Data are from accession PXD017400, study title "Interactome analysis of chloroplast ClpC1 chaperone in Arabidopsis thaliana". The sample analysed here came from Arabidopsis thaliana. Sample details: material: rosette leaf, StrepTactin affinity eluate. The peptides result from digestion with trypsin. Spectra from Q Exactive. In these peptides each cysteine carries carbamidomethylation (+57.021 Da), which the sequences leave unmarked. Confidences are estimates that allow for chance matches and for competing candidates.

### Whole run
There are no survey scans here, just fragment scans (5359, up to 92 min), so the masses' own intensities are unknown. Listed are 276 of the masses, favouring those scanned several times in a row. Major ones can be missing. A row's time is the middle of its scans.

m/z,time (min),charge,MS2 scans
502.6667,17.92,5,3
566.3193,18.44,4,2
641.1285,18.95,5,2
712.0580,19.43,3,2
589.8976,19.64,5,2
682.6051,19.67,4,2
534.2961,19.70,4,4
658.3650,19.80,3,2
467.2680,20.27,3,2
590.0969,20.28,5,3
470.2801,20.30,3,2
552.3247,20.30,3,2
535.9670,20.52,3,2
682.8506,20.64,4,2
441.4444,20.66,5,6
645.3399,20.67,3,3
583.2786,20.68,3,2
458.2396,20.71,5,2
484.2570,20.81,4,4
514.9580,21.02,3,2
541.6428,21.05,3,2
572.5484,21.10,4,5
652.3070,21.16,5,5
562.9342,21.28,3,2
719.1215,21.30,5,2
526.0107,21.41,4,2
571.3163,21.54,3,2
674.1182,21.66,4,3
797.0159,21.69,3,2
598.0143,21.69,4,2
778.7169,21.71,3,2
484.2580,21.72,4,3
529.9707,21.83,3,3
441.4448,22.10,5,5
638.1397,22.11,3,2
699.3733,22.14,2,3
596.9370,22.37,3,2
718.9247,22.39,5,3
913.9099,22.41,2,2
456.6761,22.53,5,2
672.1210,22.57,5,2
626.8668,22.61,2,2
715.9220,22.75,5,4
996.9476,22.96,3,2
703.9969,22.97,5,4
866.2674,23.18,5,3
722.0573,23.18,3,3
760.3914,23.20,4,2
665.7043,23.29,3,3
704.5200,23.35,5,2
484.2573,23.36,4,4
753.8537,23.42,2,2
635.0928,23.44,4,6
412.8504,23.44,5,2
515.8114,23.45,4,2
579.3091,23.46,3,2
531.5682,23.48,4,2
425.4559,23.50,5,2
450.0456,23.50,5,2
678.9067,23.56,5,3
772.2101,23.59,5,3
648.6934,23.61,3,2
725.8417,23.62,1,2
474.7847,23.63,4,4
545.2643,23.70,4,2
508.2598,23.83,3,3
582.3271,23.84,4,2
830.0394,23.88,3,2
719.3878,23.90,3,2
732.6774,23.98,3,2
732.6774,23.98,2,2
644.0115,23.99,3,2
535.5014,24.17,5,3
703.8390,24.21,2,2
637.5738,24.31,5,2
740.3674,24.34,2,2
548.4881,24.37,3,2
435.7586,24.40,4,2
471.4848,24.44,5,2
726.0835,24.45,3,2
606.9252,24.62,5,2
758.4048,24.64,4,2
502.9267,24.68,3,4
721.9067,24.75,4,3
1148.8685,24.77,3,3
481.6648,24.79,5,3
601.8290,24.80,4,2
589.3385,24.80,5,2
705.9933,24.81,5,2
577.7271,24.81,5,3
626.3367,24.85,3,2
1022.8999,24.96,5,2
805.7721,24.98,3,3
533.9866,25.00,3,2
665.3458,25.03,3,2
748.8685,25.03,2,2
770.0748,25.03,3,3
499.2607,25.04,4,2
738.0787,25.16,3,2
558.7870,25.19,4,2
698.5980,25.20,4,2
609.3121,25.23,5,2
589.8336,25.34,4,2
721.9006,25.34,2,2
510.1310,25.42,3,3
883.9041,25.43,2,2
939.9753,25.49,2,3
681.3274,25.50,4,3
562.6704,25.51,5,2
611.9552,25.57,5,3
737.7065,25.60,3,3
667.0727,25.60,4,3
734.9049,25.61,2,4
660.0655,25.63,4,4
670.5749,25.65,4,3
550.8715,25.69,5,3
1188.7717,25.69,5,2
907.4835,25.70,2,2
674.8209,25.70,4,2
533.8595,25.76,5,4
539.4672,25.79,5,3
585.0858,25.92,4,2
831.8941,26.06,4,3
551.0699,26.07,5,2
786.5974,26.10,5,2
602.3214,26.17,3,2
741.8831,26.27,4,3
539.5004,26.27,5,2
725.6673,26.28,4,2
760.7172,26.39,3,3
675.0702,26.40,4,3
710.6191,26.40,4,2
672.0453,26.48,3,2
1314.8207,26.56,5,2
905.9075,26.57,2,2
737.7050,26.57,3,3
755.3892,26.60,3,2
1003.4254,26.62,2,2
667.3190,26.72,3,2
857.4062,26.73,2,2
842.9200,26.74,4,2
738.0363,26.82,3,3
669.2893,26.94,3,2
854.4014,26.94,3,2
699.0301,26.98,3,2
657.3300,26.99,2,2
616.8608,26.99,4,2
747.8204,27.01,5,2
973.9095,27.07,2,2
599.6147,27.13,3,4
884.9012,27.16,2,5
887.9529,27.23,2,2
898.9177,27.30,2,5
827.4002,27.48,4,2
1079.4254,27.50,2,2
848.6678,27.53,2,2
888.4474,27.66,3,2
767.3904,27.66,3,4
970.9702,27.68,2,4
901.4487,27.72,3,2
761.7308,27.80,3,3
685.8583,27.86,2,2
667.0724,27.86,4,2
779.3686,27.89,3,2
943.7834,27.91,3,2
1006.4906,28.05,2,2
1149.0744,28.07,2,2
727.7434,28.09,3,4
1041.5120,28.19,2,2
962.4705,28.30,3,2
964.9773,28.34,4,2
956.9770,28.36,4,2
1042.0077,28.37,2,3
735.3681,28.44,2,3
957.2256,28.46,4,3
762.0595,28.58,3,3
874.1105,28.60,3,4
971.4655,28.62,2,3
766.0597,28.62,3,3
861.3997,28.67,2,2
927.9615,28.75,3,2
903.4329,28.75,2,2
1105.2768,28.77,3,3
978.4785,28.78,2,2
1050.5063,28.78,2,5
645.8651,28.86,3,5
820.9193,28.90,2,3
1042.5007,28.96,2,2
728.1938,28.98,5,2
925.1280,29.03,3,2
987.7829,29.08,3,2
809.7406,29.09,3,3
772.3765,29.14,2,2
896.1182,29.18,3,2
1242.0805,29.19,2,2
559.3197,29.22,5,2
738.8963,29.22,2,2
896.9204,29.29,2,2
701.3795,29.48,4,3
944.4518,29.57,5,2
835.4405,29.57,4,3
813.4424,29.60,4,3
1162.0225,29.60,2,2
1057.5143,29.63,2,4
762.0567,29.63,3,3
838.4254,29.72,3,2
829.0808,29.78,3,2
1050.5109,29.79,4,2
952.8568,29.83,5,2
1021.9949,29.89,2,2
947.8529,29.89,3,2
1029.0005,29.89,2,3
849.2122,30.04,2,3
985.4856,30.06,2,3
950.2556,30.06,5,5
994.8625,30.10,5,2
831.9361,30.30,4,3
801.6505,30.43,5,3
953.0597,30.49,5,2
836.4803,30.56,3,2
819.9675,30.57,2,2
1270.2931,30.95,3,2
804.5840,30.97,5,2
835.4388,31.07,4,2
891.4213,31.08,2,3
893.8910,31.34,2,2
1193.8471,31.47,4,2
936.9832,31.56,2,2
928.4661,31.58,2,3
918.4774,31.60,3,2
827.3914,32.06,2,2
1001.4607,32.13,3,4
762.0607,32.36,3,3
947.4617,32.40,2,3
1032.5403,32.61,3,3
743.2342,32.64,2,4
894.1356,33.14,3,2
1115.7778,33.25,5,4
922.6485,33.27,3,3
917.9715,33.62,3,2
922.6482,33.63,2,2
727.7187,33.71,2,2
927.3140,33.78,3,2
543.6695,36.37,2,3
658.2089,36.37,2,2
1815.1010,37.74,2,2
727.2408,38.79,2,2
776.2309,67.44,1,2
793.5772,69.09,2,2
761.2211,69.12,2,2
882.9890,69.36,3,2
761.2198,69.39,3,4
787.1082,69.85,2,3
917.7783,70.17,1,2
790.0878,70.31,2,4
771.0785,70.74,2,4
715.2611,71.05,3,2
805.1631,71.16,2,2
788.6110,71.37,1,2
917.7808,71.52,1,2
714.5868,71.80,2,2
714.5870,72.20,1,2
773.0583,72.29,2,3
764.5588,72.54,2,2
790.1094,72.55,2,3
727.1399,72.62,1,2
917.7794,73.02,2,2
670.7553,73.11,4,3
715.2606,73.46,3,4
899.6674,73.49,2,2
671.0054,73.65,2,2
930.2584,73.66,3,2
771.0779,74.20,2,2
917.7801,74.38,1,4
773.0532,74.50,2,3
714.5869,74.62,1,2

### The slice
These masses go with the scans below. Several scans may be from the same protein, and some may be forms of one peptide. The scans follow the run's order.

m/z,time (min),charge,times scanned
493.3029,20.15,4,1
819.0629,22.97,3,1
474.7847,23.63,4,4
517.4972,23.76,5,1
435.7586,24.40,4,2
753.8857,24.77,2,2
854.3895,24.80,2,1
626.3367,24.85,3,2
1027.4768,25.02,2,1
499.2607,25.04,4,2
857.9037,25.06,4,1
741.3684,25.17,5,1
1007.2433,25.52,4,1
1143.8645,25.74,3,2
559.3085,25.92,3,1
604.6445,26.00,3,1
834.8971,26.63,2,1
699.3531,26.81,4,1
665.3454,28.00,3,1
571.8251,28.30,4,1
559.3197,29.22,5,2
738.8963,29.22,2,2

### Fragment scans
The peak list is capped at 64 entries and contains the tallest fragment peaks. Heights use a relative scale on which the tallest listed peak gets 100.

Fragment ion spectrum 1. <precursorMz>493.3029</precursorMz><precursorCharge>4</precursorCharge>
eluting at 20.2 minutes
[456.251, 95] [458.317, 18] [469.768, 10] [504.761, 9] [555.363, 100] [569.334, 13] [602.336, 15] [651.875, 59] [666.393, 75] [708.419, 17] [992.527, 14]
Peptide call: SRPISKTKSFVALPVIAR - 60%
Protein: Small ribosomal subunit protein uS17c (RPS17, P16180), if the peptide is right
Fragment annotation: 458.317 = y4; 555.363 = y5; 651.875 = b12++; 708.419 = b13++

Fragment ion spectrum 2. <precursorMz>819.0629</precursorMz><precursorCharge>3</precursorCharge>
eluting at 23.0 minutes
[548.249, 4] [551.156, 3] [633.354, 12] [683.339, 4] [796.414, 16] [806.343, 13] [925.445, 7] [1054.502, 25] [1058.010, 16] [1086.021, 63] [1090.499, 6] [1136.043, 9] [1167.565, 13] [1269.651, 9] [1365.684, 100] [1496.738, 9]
Peptide call: ANVGGGSSSNKMPTLEEYGTNLTK - 90%
Protein: Chaperone protein ClpC1, chloroplastic (CLPC1, Q9FI56)
Fragment annotation: 633.354 = y6; 683.339 = y12++; 796.414 = y7; 925.445 = y8; 1054.502 = y9; 1086.021 = y21++; 1090.499 = b12; 1365.684 = y12; 1496.738 = y13

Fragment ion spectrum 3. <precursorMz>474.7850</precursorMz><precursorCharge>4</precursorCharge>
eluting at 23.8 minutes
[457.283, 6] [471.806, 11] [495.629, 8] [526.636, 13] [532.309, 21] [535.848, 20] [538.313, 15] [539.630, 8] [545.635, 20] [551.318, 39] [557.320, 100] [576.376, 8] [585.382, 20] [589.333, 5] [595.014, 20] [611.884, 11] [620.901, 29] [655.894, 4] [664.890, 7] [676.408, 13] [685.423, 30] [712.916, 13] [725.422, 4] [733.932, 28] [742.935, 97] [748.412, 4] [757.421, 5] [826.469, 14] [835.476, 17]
Peptide call: IIGQDEAVKAISRAIRR - 99%
Protein: Chaperone protein ClpC1, chloroplastic (CLPC1, Q9FI56)
Fragment annotation: 457.283 = y12+++; 471.806 = y8++; 495.629 = y13+++; 535.848 = y9++; 538.313 = y14+++; 557.320 = y15+++; 576.376 = y10-H2O++; 585.382 = y10++; 595.014 = y16+++; 620.901 = y11++; 685.423 = y12++; 733.932 = y13-H2O++; 742.935 = y13++; 826.469 = y15-H2O++; 835.476 = y15++

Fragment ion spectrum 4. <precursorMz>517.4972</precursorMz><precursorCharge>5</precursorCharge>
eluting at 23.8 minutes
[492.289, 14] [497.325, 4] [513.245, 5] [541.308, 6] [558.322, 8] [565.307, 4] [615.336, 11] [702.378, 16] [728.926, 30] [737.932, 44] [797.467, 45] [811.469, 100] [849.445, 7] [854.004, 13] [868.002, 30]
Peptide call: ARVGLKNPNRPIASFIFSGPTGVGK - 90%
Protein: Chaperone protein ClpC1, chloroplastic (CLPC1, Q9FI56) (or a close relative)
Fragment annotation: 492.289 = b14+++; 497.325 = b5; 541.308 = b15+++; 558.322 = y6; 615.336 = y7; 702.378 = y8; 728.926 = b14-H2O++; 737.932 = b14++; 811.469 = b15++; 849.445 = y9; 868.002 = b16++

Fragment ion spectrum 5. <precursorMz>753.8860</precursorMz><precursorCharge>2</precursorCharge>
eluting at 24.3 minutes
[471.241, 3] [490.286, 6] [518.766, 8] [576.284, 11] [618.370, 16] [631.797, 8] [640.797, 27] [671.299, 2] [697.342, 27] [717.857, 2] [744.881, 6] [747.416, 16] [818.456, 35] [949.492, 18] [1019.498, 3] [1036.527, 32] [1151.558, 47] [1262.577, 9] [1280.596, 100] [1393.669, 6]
Peptide call: LLEDSMAEKMLAR - 99%
Protein: Chaperone protein ClpC1, chloroplastic (CLPC1, Q9FI56)
Fragment annotation: 471.241 = b4; 490.286 = y4; 518.766 = y9++; 576.284 = y10++; 618.370 = y5; 631.797 = y11-H2O++; 640.797 = y11++; 671.299 = b6-H2O; 697.342 = y12++; 744.881 = parent-H2O++; 747.416 = y6; 818.456 = y7; 949.492 = y8; 1019.498 = y9-NH3; 1036.527 = y9; 1151.558 = y10; 1262.577 = y11-H2O; 1280.596 = y11; 1393.669 = y12

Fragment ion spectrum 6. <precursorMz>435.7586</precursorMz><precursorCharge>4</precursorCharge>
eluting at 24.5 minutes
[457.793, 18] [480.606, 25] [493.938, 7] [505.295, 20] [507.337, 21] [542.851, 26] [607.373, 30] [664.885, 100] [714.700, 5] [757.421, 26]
Relative to scan 3, this peptide measures about 156.11 Da lighter. Shifted by that mass, divided by the ion's charge: scan 3's y9++ to 457.793 (y8++ here), y10++ to 507.337 (y9++ here), y11++ to 542.851 (y10++ here), y12++ to 607.373 (y11++ here), y13++ to 664.885 (y12++ here).
Peptide call: IIGQDEAVKAISRAIR - 90%
Protein: Chaperone protein ClpC1, chloroplastic (CLPC1, Q9FI56)
Fragment annotation: 457.793 = y8++; 505.295 = y14+++; 507.337 = y9++; 542.851 = y10++; 607.373 = y11++; 664.885 = y12++; 757.421 = y14++

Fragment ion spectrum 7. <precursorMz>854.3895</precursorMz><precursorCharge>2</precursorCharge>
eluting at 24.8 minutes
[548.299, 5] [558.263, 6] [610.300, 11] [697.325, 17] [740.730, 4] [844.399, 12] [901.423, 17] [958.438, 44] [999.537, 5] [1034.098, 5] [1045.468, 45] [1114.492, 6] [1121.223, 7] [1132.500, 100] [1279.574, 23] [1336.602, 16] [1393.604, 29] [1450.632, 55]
Peptide call: GSLGGGFSSGGFSGGSFSR - 99%
Protein: Keratin, type I cytoskeletal 10 (KRT10, P13645, Homo sapiens) (or a close relative), a common contaminant
Fragment annotation: 558.263 = b7-H2O; 610.300 = y6; 697.325 = y7; 844.399 = y8; 901.423 = y9; 958.438 = y10; 1045.468 = y11; 1114.492 = y12-H2O; 1132.500 = y12; 1279.574 = y13; 1336.602 = y14; 1393.604 = y15; 1450.632 = y16

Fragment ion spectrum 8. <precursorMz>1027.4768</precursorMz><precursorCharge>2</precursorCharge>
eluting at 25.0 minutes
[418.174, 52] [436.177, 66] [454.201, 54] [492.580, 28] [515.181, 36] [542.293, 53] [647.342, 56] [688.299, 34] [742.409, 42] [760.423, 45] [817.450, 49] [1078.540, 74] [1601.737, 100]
Peptide call: ISSSKGSLGGGFSSGGFSGGSFS - 90%
Protein: Keratin, type I cytoskeletal 10 (KRT10, P13645, Homo sapiens) (or a close relative), a common contaminant
Fragment annotation: 436.177 = y5-H2O; 454.201 = y5; 542.293 = b6-H2O; 647.342 = b7; 688.299 = y7; 742.409 = b8-H2O; 760.423 = b8; 817.450 = b9; 1078.540 = b12

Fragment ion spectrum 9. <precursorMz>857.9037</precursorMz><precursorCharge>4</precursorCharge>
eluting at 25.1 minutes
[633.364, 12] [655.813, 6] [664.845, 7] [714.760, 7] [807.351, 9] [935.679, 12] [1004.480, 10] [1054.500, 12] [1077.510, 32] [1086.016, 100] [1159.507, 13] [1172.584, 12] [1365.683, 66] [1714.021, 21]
Relative to scan 2, this peptide measures about 973.42 Da heavier. The peaks in common include that scan's y6, y9, y12 and y21++.
Peptide call: MVGENNEVTANVGGGSSSNKMPTLEEYGTNLTK - 60%
Protein: Chaperone protein ClpC1, chloroplastic (CLPC1, Q9FI56), if the peptide is right
Fragment annotation: 633.364 = y6; 1054.500 = y9; 1077.510 = y21-NH3++; 1086.016 = y21++; 1159.507 = b11; 1365.683 = y12

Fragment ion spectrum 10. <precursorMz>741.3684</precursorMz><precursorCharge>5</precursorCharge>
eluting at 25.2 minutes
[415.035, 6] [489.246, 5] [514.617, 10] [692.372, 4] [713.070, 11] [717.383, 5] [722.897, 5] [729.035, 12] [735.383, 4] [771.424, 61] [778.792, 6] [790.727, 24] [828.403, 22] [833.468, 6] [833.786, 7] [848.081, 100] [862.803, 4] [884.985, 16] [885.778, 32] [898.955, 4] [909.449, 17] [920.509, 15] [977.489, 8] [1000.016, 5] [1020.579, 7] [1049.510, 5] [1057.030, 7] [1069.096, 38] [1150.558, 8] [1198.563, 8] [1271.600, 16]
Peptide call: unidentified

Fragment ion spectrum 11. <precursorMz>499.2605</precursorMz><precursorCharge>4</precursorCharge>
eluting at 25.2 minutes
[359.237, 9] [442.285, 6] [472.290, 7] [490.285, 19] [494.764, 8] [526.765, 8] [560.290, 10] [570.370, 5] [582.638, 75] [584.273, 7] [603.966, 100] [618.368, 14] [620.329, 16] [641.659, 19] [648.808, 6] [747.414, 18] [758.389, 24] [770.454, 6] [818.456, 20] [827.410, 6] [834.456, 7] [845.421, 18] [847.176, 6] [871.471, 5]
Relative to scan 5, the neutral mass is about 487.26 Da heavier. The peaks in common include that scan's y4, y5, y6 and y7.
Peptide call: AIMRLLEDSM[Oxidation]AEKMLAR - 95%
Protein: Chaperone protein ClpC1, chloroplastic (CLPC1, Q9FI56)
Fragment annotation: 359.237 = y3; 490.285 = y4; 494.764 = parent-H2O++++; 526.765 = y9++; 560.290 = y14+++; 584.273 = y10++; 603.966 = y15+++; 618.368 = y5; 641.659 = y16+++; 648.808 = y11++; 747.414 = y6; 818.456 = y7

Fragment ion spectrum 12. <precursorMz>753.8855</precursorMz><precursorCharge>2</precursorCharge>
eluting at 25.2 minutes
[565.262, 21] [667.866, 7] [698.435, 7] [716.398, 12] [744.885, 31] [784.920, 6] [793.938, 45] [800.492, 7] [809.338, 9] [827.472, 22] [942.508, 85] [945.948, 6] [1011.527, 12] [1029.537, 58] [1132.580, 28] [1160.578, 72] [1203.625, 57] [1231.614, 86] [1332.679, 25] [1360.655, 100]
Peptide call: AIMRLLEDSMAEK - 99%
Protein: Chaperone protein ClpC1, chloroplastic (CLPC1, Q9FI56) (or a close relative)
Fragment annotation: 565.262 = y5; 698.435 = b6; 744.885 = parent-H2O++; 809.338 = y7; 827.472 = b7; 942.508 = b8; 1011.527 = b9-H2O; 1029.537 = b9; 1132.580 = a10; 1160.578 = b10; 1203.625 = a11; 1231.614 = b11; 1360.655 = b12

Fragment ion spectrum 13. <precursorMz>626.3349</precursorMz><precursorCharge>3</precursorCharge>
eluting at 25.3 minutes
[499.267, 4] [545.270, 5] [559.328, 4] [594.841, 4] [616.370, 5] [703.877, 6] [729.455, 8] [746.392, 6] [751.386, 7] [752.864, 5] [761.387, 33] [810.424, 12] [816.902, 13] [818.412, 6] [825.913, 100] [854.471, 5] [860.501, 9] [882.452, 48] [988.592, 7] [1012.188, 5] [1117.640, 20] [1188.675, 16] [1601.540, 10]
Against scan 5, the neutral mass is about 370.23 Da heavier. Moved by the same mass, divided by the ion's charge: that scan's y4 to 860.501 (y7 here), y5 to 988.592 (y8 here), y6 to 1117.640 (y9 here), y7 to 1188.675 (y10 here), y9++ to 703.877 (y12++ here).
Peptide call: LLEDSMAEKMLAREIK - 99%
Protein: Chaperone protein ClpC1, chloroplastic (CLPC1, Q9FI56)
Fragment annotation: 559.328 = y9++; 594.841 = y10++; 616.370 = y5; 703.877 = y12++; 729.455 = y6; 761.387 = y13++; 816.902 = y14-H2O++; 825.913 = y14++; 860.501 = y7; 882.452 = y15++; 988.592 = y8; 1117.640 = y9; 1188.675 = y10

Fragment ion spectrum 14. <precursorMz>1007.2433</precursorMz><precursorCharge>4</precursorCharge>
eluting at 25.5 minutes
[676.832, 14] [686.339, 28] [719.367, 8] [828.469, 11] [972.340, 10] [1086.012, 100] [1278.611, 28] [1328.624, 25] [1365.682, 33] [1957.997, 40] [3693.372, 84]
Peptide call: TQVIRMVGENNEVTANVGGGSSSNKMPTLEEYGTNLTK - 60%
Protein: Chaperone protein ClpC1, chloroplastic (CLPC1, Q9FI56), if the peptide is right
Fragment annotation: 686.339 = b12++; 828.469 = b7; 1086.012 = y21++; 1278.611 = y25++; 1365.682 = y12

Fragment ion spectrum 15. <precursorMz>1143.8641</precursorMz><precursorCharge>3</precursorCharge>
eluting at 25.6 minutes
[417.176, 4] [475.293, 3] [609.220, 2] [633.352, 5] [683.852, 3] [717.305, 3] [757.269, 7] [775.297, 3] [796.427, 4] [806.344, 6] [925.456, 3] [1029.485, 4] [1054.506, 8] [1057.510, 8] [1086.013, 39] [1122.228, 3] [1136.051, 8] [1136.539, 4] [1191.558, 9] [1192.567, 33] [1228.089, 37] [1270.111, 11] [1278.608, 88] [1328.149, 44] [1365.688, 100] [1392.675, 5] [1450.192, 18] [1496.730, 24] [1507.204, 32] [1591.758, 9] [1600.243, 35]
Compared with scan 2, the neutral mass is about 974.40 Da heavier. The peaks in common include that scan's y6, y7, y8, y9, y12, y13 and y21++.
Peptide call: MVGENN[Deamidated]EVTANVGGGSSSNKMPTLEEYGTNLTK - 80%; or MVGEN[Deamidated]NEVTANVGGGSSSNKMPTLEEYGTNLTK - 20%
Too few site-determining ions to place the modification firmly.
Protein: Chaperone protein ClpC1, chloroplastic (CLPC1, Q9FI56)
Fragment annotation for the first candidate: 417.176 = b4; 475.293 = y4; 633.352 = y6; 757.269 = b7-H2O; 775.297 = b7; 796.427 = y7; 925.456 = y8; 1054.506 = y9; 1057.510 = y20++; 1086.013 = y21++; 1192.567 = y23++; 1228.089 = y24++; 1270.111 = y25-NH3++; 1278.608 = y25++; 1328.149 = y26++; 1365.688 = y12; 1392.675 = y27++; 1450.192 = y28++; 1496.730 = y13; 1507.204 = y29++; 1600.243 = y31++

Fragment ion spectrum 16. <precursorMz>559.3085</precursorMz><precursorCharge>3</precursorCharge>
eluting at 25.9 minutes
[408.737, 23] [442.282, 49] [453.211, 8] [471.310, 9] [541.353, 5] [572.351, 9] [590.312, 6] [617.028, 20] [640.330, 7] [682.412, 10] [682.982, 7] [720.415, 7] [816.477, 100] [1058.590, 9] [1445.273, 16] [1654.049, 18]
Peptide call: GSGFVAVEIPFTPRAK - 90%
Protein: Chaperone protein ClpC1, chloroplastic (CLPC1, Q9FI56) (or a close relative)
Fragment annotation: 408.737 = y7++; 471.310 = y4; 572.351 = y5; 816.477 = y7; 1058.590 = y9

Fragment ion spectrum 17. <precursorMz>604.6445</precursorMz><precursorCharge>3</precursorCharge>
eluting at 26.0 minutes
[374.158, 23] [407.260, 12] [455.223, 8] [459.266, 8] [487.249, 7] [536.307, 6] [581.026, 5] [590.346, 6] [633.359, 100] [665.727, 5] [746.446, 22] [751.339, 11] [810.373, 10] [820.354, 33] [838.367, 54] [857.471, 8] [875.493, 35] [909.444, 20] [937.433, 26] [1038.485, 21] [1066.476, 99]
Peptide call: SSFRESGSVEIPEFLK - 90%
Protein: Cell division protein FtsZ homolog 2-1, chloroplastic (FTSZ2-1, O82533)
Fragment annotation: 407.260 = y3; 536.307 = y4; 633.359 = y5; 746.446 = y6; 751.339 = b7; 810.373 = a8; 820.354 = b8-H2O; 838.367 = b8; 857.471 = y7-H2O; 875.493 = y7; 909.444 = a9; 937.433 = b9; 1038.485 = a10; 1066.476 = b10

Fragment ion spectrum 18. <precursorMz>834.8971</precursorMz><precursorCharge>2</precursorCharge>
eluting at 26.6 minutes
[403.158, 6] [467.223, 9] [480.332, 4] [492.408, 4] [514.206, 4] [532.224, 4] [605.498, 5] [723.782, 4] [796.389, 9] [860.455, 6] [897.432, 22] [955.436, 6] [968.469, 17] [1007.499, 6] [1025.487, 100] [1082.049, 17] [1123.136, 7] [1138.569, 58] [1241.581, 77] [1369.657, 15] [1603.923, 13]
Peptide call: ELQCIGATTLDEYR - 45%; or ELQCIGATTIDEYR - 45%
Leucine and isoleucine cannot be told apart here.
Protein: Chaperone protein ClpC1, chloroplastic (CLPC1, Q9FI56) (or a close relative)
Fragment annotation for the first candidate: 467.223 = y3; 796.389 = y6; 897.432 = y7; 968.469 = y8; 1025.487 = y9; 1138.569 = y10

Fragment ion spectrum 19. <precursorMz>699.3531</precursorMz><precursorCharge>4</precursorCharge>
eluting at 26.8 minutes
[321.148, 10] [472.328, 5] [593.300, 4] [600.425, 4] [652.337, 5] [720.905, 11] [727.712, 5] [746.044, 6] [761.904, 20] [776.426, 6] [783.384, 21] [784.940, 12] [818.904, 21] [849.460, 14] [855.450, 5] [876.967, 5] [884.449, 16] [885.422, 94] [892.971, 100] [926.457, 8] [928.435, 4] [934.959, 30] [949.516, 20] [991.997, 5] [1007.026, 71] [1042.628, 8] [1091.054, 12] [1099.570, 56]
Peptide call: GAGYTFGQDISEQFNHTNNLKLIAR - 90%
Protein: Serine/threonine-protein phosphatase PP2A-3 catalytic subunit (PP2A3, Q07100) (or a close relative)
Fragment annotation: 472.328 = y4; 600.425 = y5; 720.905 = y12++; 776.426 = y13-NH3++; 784.940 = y13++; 849.460 = y14++; 884.449 = y15-NH3++; 892.971 = y15++; 949.516 = y16++; 1007.026 = y17++; 1042.628 = y9; 1091.054 = y19-NH3++; 1099.570 = y19++

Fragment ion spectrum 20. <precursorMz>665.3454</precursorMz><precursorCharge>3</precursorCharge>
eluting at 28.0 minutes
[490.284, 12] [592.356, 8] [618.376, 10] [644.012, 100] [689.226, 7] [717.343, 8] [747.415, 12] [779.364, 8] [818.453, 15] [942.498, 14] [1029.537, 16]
Same neutral mass as scan 11, at another charge, but 3 min later. Shared peaks include scan 11's y4, y5, y6 and y7.
Peptide call: AIMRLLEDSM[Oxidation]AEKMLAR - 85%; or AIM[Oxidation]RLLEDSMAEKMLAR - 5%
Too few site-determining ions to place the modification firmly.
Protein: Chaperone protein ClpC1, chloroplastic (CLPC1, Q9FI56)
Fragment annotation for the first candidate: 490.284 = y4; 618.376 = y5; 644.012 = parent-CH4SO+++; 747.415 = y6; 818.453 = y7; 942.498 = b8; 1029.537 = b9

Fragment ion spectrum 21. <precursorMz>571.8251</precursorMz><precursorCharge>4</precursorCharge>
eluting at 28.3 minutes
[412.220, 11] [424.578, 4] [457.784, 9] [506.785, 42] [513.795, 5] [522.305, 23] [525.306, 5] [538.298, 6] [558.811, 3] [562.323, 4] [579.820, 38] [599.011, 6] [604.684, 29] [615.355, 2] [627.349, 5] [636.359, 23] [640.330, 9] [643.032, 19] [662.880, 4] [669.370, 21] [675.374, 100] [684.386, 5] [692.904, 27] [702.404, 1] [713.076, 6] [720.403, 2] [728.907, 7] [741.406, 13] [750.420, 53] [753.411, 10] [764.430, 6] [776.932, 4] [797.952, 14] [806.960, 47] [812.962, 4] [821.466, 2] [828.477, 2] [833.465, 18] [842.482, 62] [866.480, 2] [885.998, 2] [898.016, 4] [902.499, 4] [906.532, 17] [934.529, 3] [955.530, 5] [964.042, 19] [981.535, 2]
Peptide call: FLPDKAIDLIDEAGSRVRLR - 99%
Protein: Chaperone protein ClpC1, chloroplastic (CLPC1, Q9FI56) (or a close relative)
Fragment annotation: 412.220 = int. PDKA; 424.578 = y11+++; 457.784 = y8++; 506.785 = y18++++; 513.795 = y9-NH3++; 522.305 = y9++; 525.306 = int. PDKAI; 538.298 = y14+++; 579.820 = y10++; 604.684 = y16+++; 627.349 = y11-H2O++; 636.359 = y11++; 640.330 = int. PDKAID; 643.032 = y17+++; 675.374 = y18+++; 684.386 = y12-NH3++; 692.904 = y12++; 713.076 = y19+++; 741.406 = y13-H2O++; 750.420 = y13++; 797.952 = y14-H2O++; 806.960 = y14++; 833.465 = y15-H2O++; 842.482 = y15++; 898.016 = y16-NH3++; 906.532 = y16++; 955.530 = y17-NH3++; 964.042 = y17++

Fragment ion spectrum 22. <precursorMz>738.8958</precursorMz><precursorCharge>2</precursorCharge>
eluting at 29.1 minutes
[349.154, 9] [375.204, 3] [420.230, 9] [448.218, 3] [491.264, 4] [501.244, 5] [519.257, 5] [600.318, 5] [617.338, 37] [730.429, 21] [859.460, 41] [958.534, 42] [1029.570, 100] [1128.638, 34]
Peptide call: GSGFVAVEIPFTPR - 90%
Protein: Chaperone protein ClpC1, chloroplastic (CLPC1, Q9FI56) (or a close relative)
Fragment annotation: 349.154 = b4; 375.204 = int. GFVA; 448.218 = b5; 491.264 = a6; 501.244 = b6-H2O; 519.257 = b6; 600.318 = b7-H2O; 617.338 = y5; 730.429 = y6; 859.460 = y7; 958.534 = y8; 1029.570 = y9; 1128.638 = y10

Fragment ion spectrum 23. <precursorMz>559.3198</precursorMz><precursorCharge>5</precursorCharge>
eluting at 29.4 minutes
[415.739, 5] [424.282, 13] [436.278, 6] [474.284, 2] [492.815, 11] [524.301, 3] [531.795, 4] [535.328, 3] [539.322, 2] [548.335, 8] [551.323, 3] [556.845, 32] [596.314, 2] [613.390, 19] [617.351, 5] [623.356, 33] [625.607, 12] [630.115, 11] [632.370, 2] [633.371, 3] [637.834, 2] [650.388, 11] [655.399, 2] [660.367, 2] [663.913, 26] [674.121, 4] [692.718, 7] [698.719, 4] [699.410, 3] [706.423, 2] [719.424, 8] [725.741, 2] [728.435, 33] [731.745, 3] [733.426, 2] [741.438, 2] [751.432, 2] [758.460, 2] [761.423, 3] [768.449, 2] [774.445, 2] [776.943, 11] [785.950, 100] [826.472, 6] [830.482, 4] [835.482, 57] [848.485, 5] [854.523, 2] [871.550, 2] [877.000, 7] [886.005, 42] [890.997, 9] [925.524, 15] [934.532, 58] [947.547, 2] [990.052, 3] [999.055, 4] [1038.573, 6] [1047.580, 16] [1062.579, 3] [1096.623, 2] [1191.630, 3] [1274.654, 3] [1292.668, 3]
Peptide call: FQPVKVPEPTVDETIQILKGLRER - 99%
Protein: Chaperone protein ClpC1, chloroplastic (CLPC1, Q9FI56)
Fragment annotation: 436.278 = y7++; 492.815 = y8++; 524.301 = y13+++; 548.335 = y9-NH3++; 556.845 = y9++; 613.390 = y10++; 623.356 = y16+++; 650.388 = int. PVKVPE; 655.399 = y11-NH3++; 663.913 = y11++; 698.719 = y18+++; 699.410 = b6; 719.424 = y12-H2O++; 728.435 = y12++; 731.745 = y19+++; 741.438 = y6-NH3; 758.460 = y6; 774.445 = y20+++; 776.943 = y13-H2O++; 785.950 = y13++; 826.472 = y14-H2O++; 830.482 = b22+++; 835.482 = y14++; 854.523 = y7-NH3; 871.550 = y7; 877.000 = y15-H2O++; 886.005 = y15++; 925.524 = b8; 934.532 = y16++; 990.052 = y17-H2O++; 999.055 = y17++; 1038.573 = y18-H2O++; 1047.580 = y18++

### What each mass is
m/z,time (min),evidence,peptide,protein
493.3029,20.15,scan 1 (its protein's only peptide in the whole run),SRPISKTKSFVALPVIAR (uncertain),"RPS17, if the peptide is right (rests on one peptide)"
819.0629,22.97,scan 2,ANVGGGSSSNKMPTLEEYGTNLTK,CLPC1
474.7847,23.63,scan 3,IIGQDEAVKAISRAIRR,CLPC1
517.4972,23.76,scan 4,ARVGLKNPNRPIASFIFSGPTGVGK,CLPC1 (or a close relative)
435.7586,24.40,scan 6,IIGQDEAVKAISRAIR,CLPC1
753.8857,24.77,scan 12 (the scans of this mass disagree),AIMRLLEDSMAEK,CLPC1 (or a close relative)
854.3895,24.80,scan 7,GSLGGGFSSGGFSGGSFSR,"KRT10 of Homo sapiens (or a close relative), a contaminant"
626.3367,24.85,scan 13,LLEDSMAEKMLAREIK,CLPC1
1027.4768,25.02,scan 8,ISSSKGSLGGGFSSGGFSGGSFS,"KRT10 of Homo sapiens (or a close relative), a contaminant"
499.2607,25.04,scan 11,AIMRLLEDSM[Oxidation]AEKMLAR,CLPC1
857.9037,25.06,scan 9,MVGENNEVTANVGGGSSSNKMPTLEEYGTNLTK (uncertain),"CLPC1, if the peptide is right"
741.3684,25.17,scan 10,not assigned,-
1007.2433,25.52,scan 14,TQVIRMVGENNEVTANVGGGSSSNKMPTLEEYGTNLTK (uncertain),"CLPC1, if the peptide is right"
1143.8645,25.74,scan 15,MVGENN[Deamidated]EVTANVGGGSSSNKMPTLEEYGTNLTK (site uncertain),CLPC1
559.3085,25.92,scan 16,GSGFVAVEIPFTPRAK,CLPC1 (or a close relative)
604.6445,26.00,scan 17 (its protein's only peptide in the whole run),SSFRESGSVEIPEFLK,FTSZ2-1 (rests on one peptide)
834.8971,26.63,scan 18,ELQCIGATTLDEYR (I or L uncertain),CLPC1 (or a close relative)
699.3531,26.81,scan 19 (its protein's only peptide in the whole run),GAGYTFGQDISEQFNHTNNLKLIAR,PP2A3 (or a close relative) (rests on one peptide)
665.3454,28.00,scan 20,AIMRLLEDSM[Oxidation]AEKMLAR (site uncertain),CLPC1
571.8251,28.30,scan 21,FLPDKAIDLIDEAGSRVRLR,CLPC1 (or a close relative)
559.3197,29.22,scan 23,FQPVKVPEPTVDETIQILKGLRER,CLPC1
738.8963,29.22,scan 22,GSGFVAVEIPFTPR,CLPC1 (or a close relative)

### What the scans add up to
- Scans 2, 3, 4, 5, 6, 11, 12, 13, 15, 16, 18, 20, 21, 22 and 23: 14 peptides of Chaperone protein ClpC1, chloroplastic (CLPC1, Q9FI56). These scans cover residues 163-178, 234-266, 402-415, 428-451, 480-499, 610-651 and 871-890 of its 929 residues. 6 of the peptides could also come from a close relative. Scans 9 and 14 may belong here too.
- Scans 7 and 8: 2 peptides of Keratin, type I cytoskeletal 10 (KRT10, P13645, Homo sapiens), a common contaminant. These scans cover residues 36-59 of its 584 residues.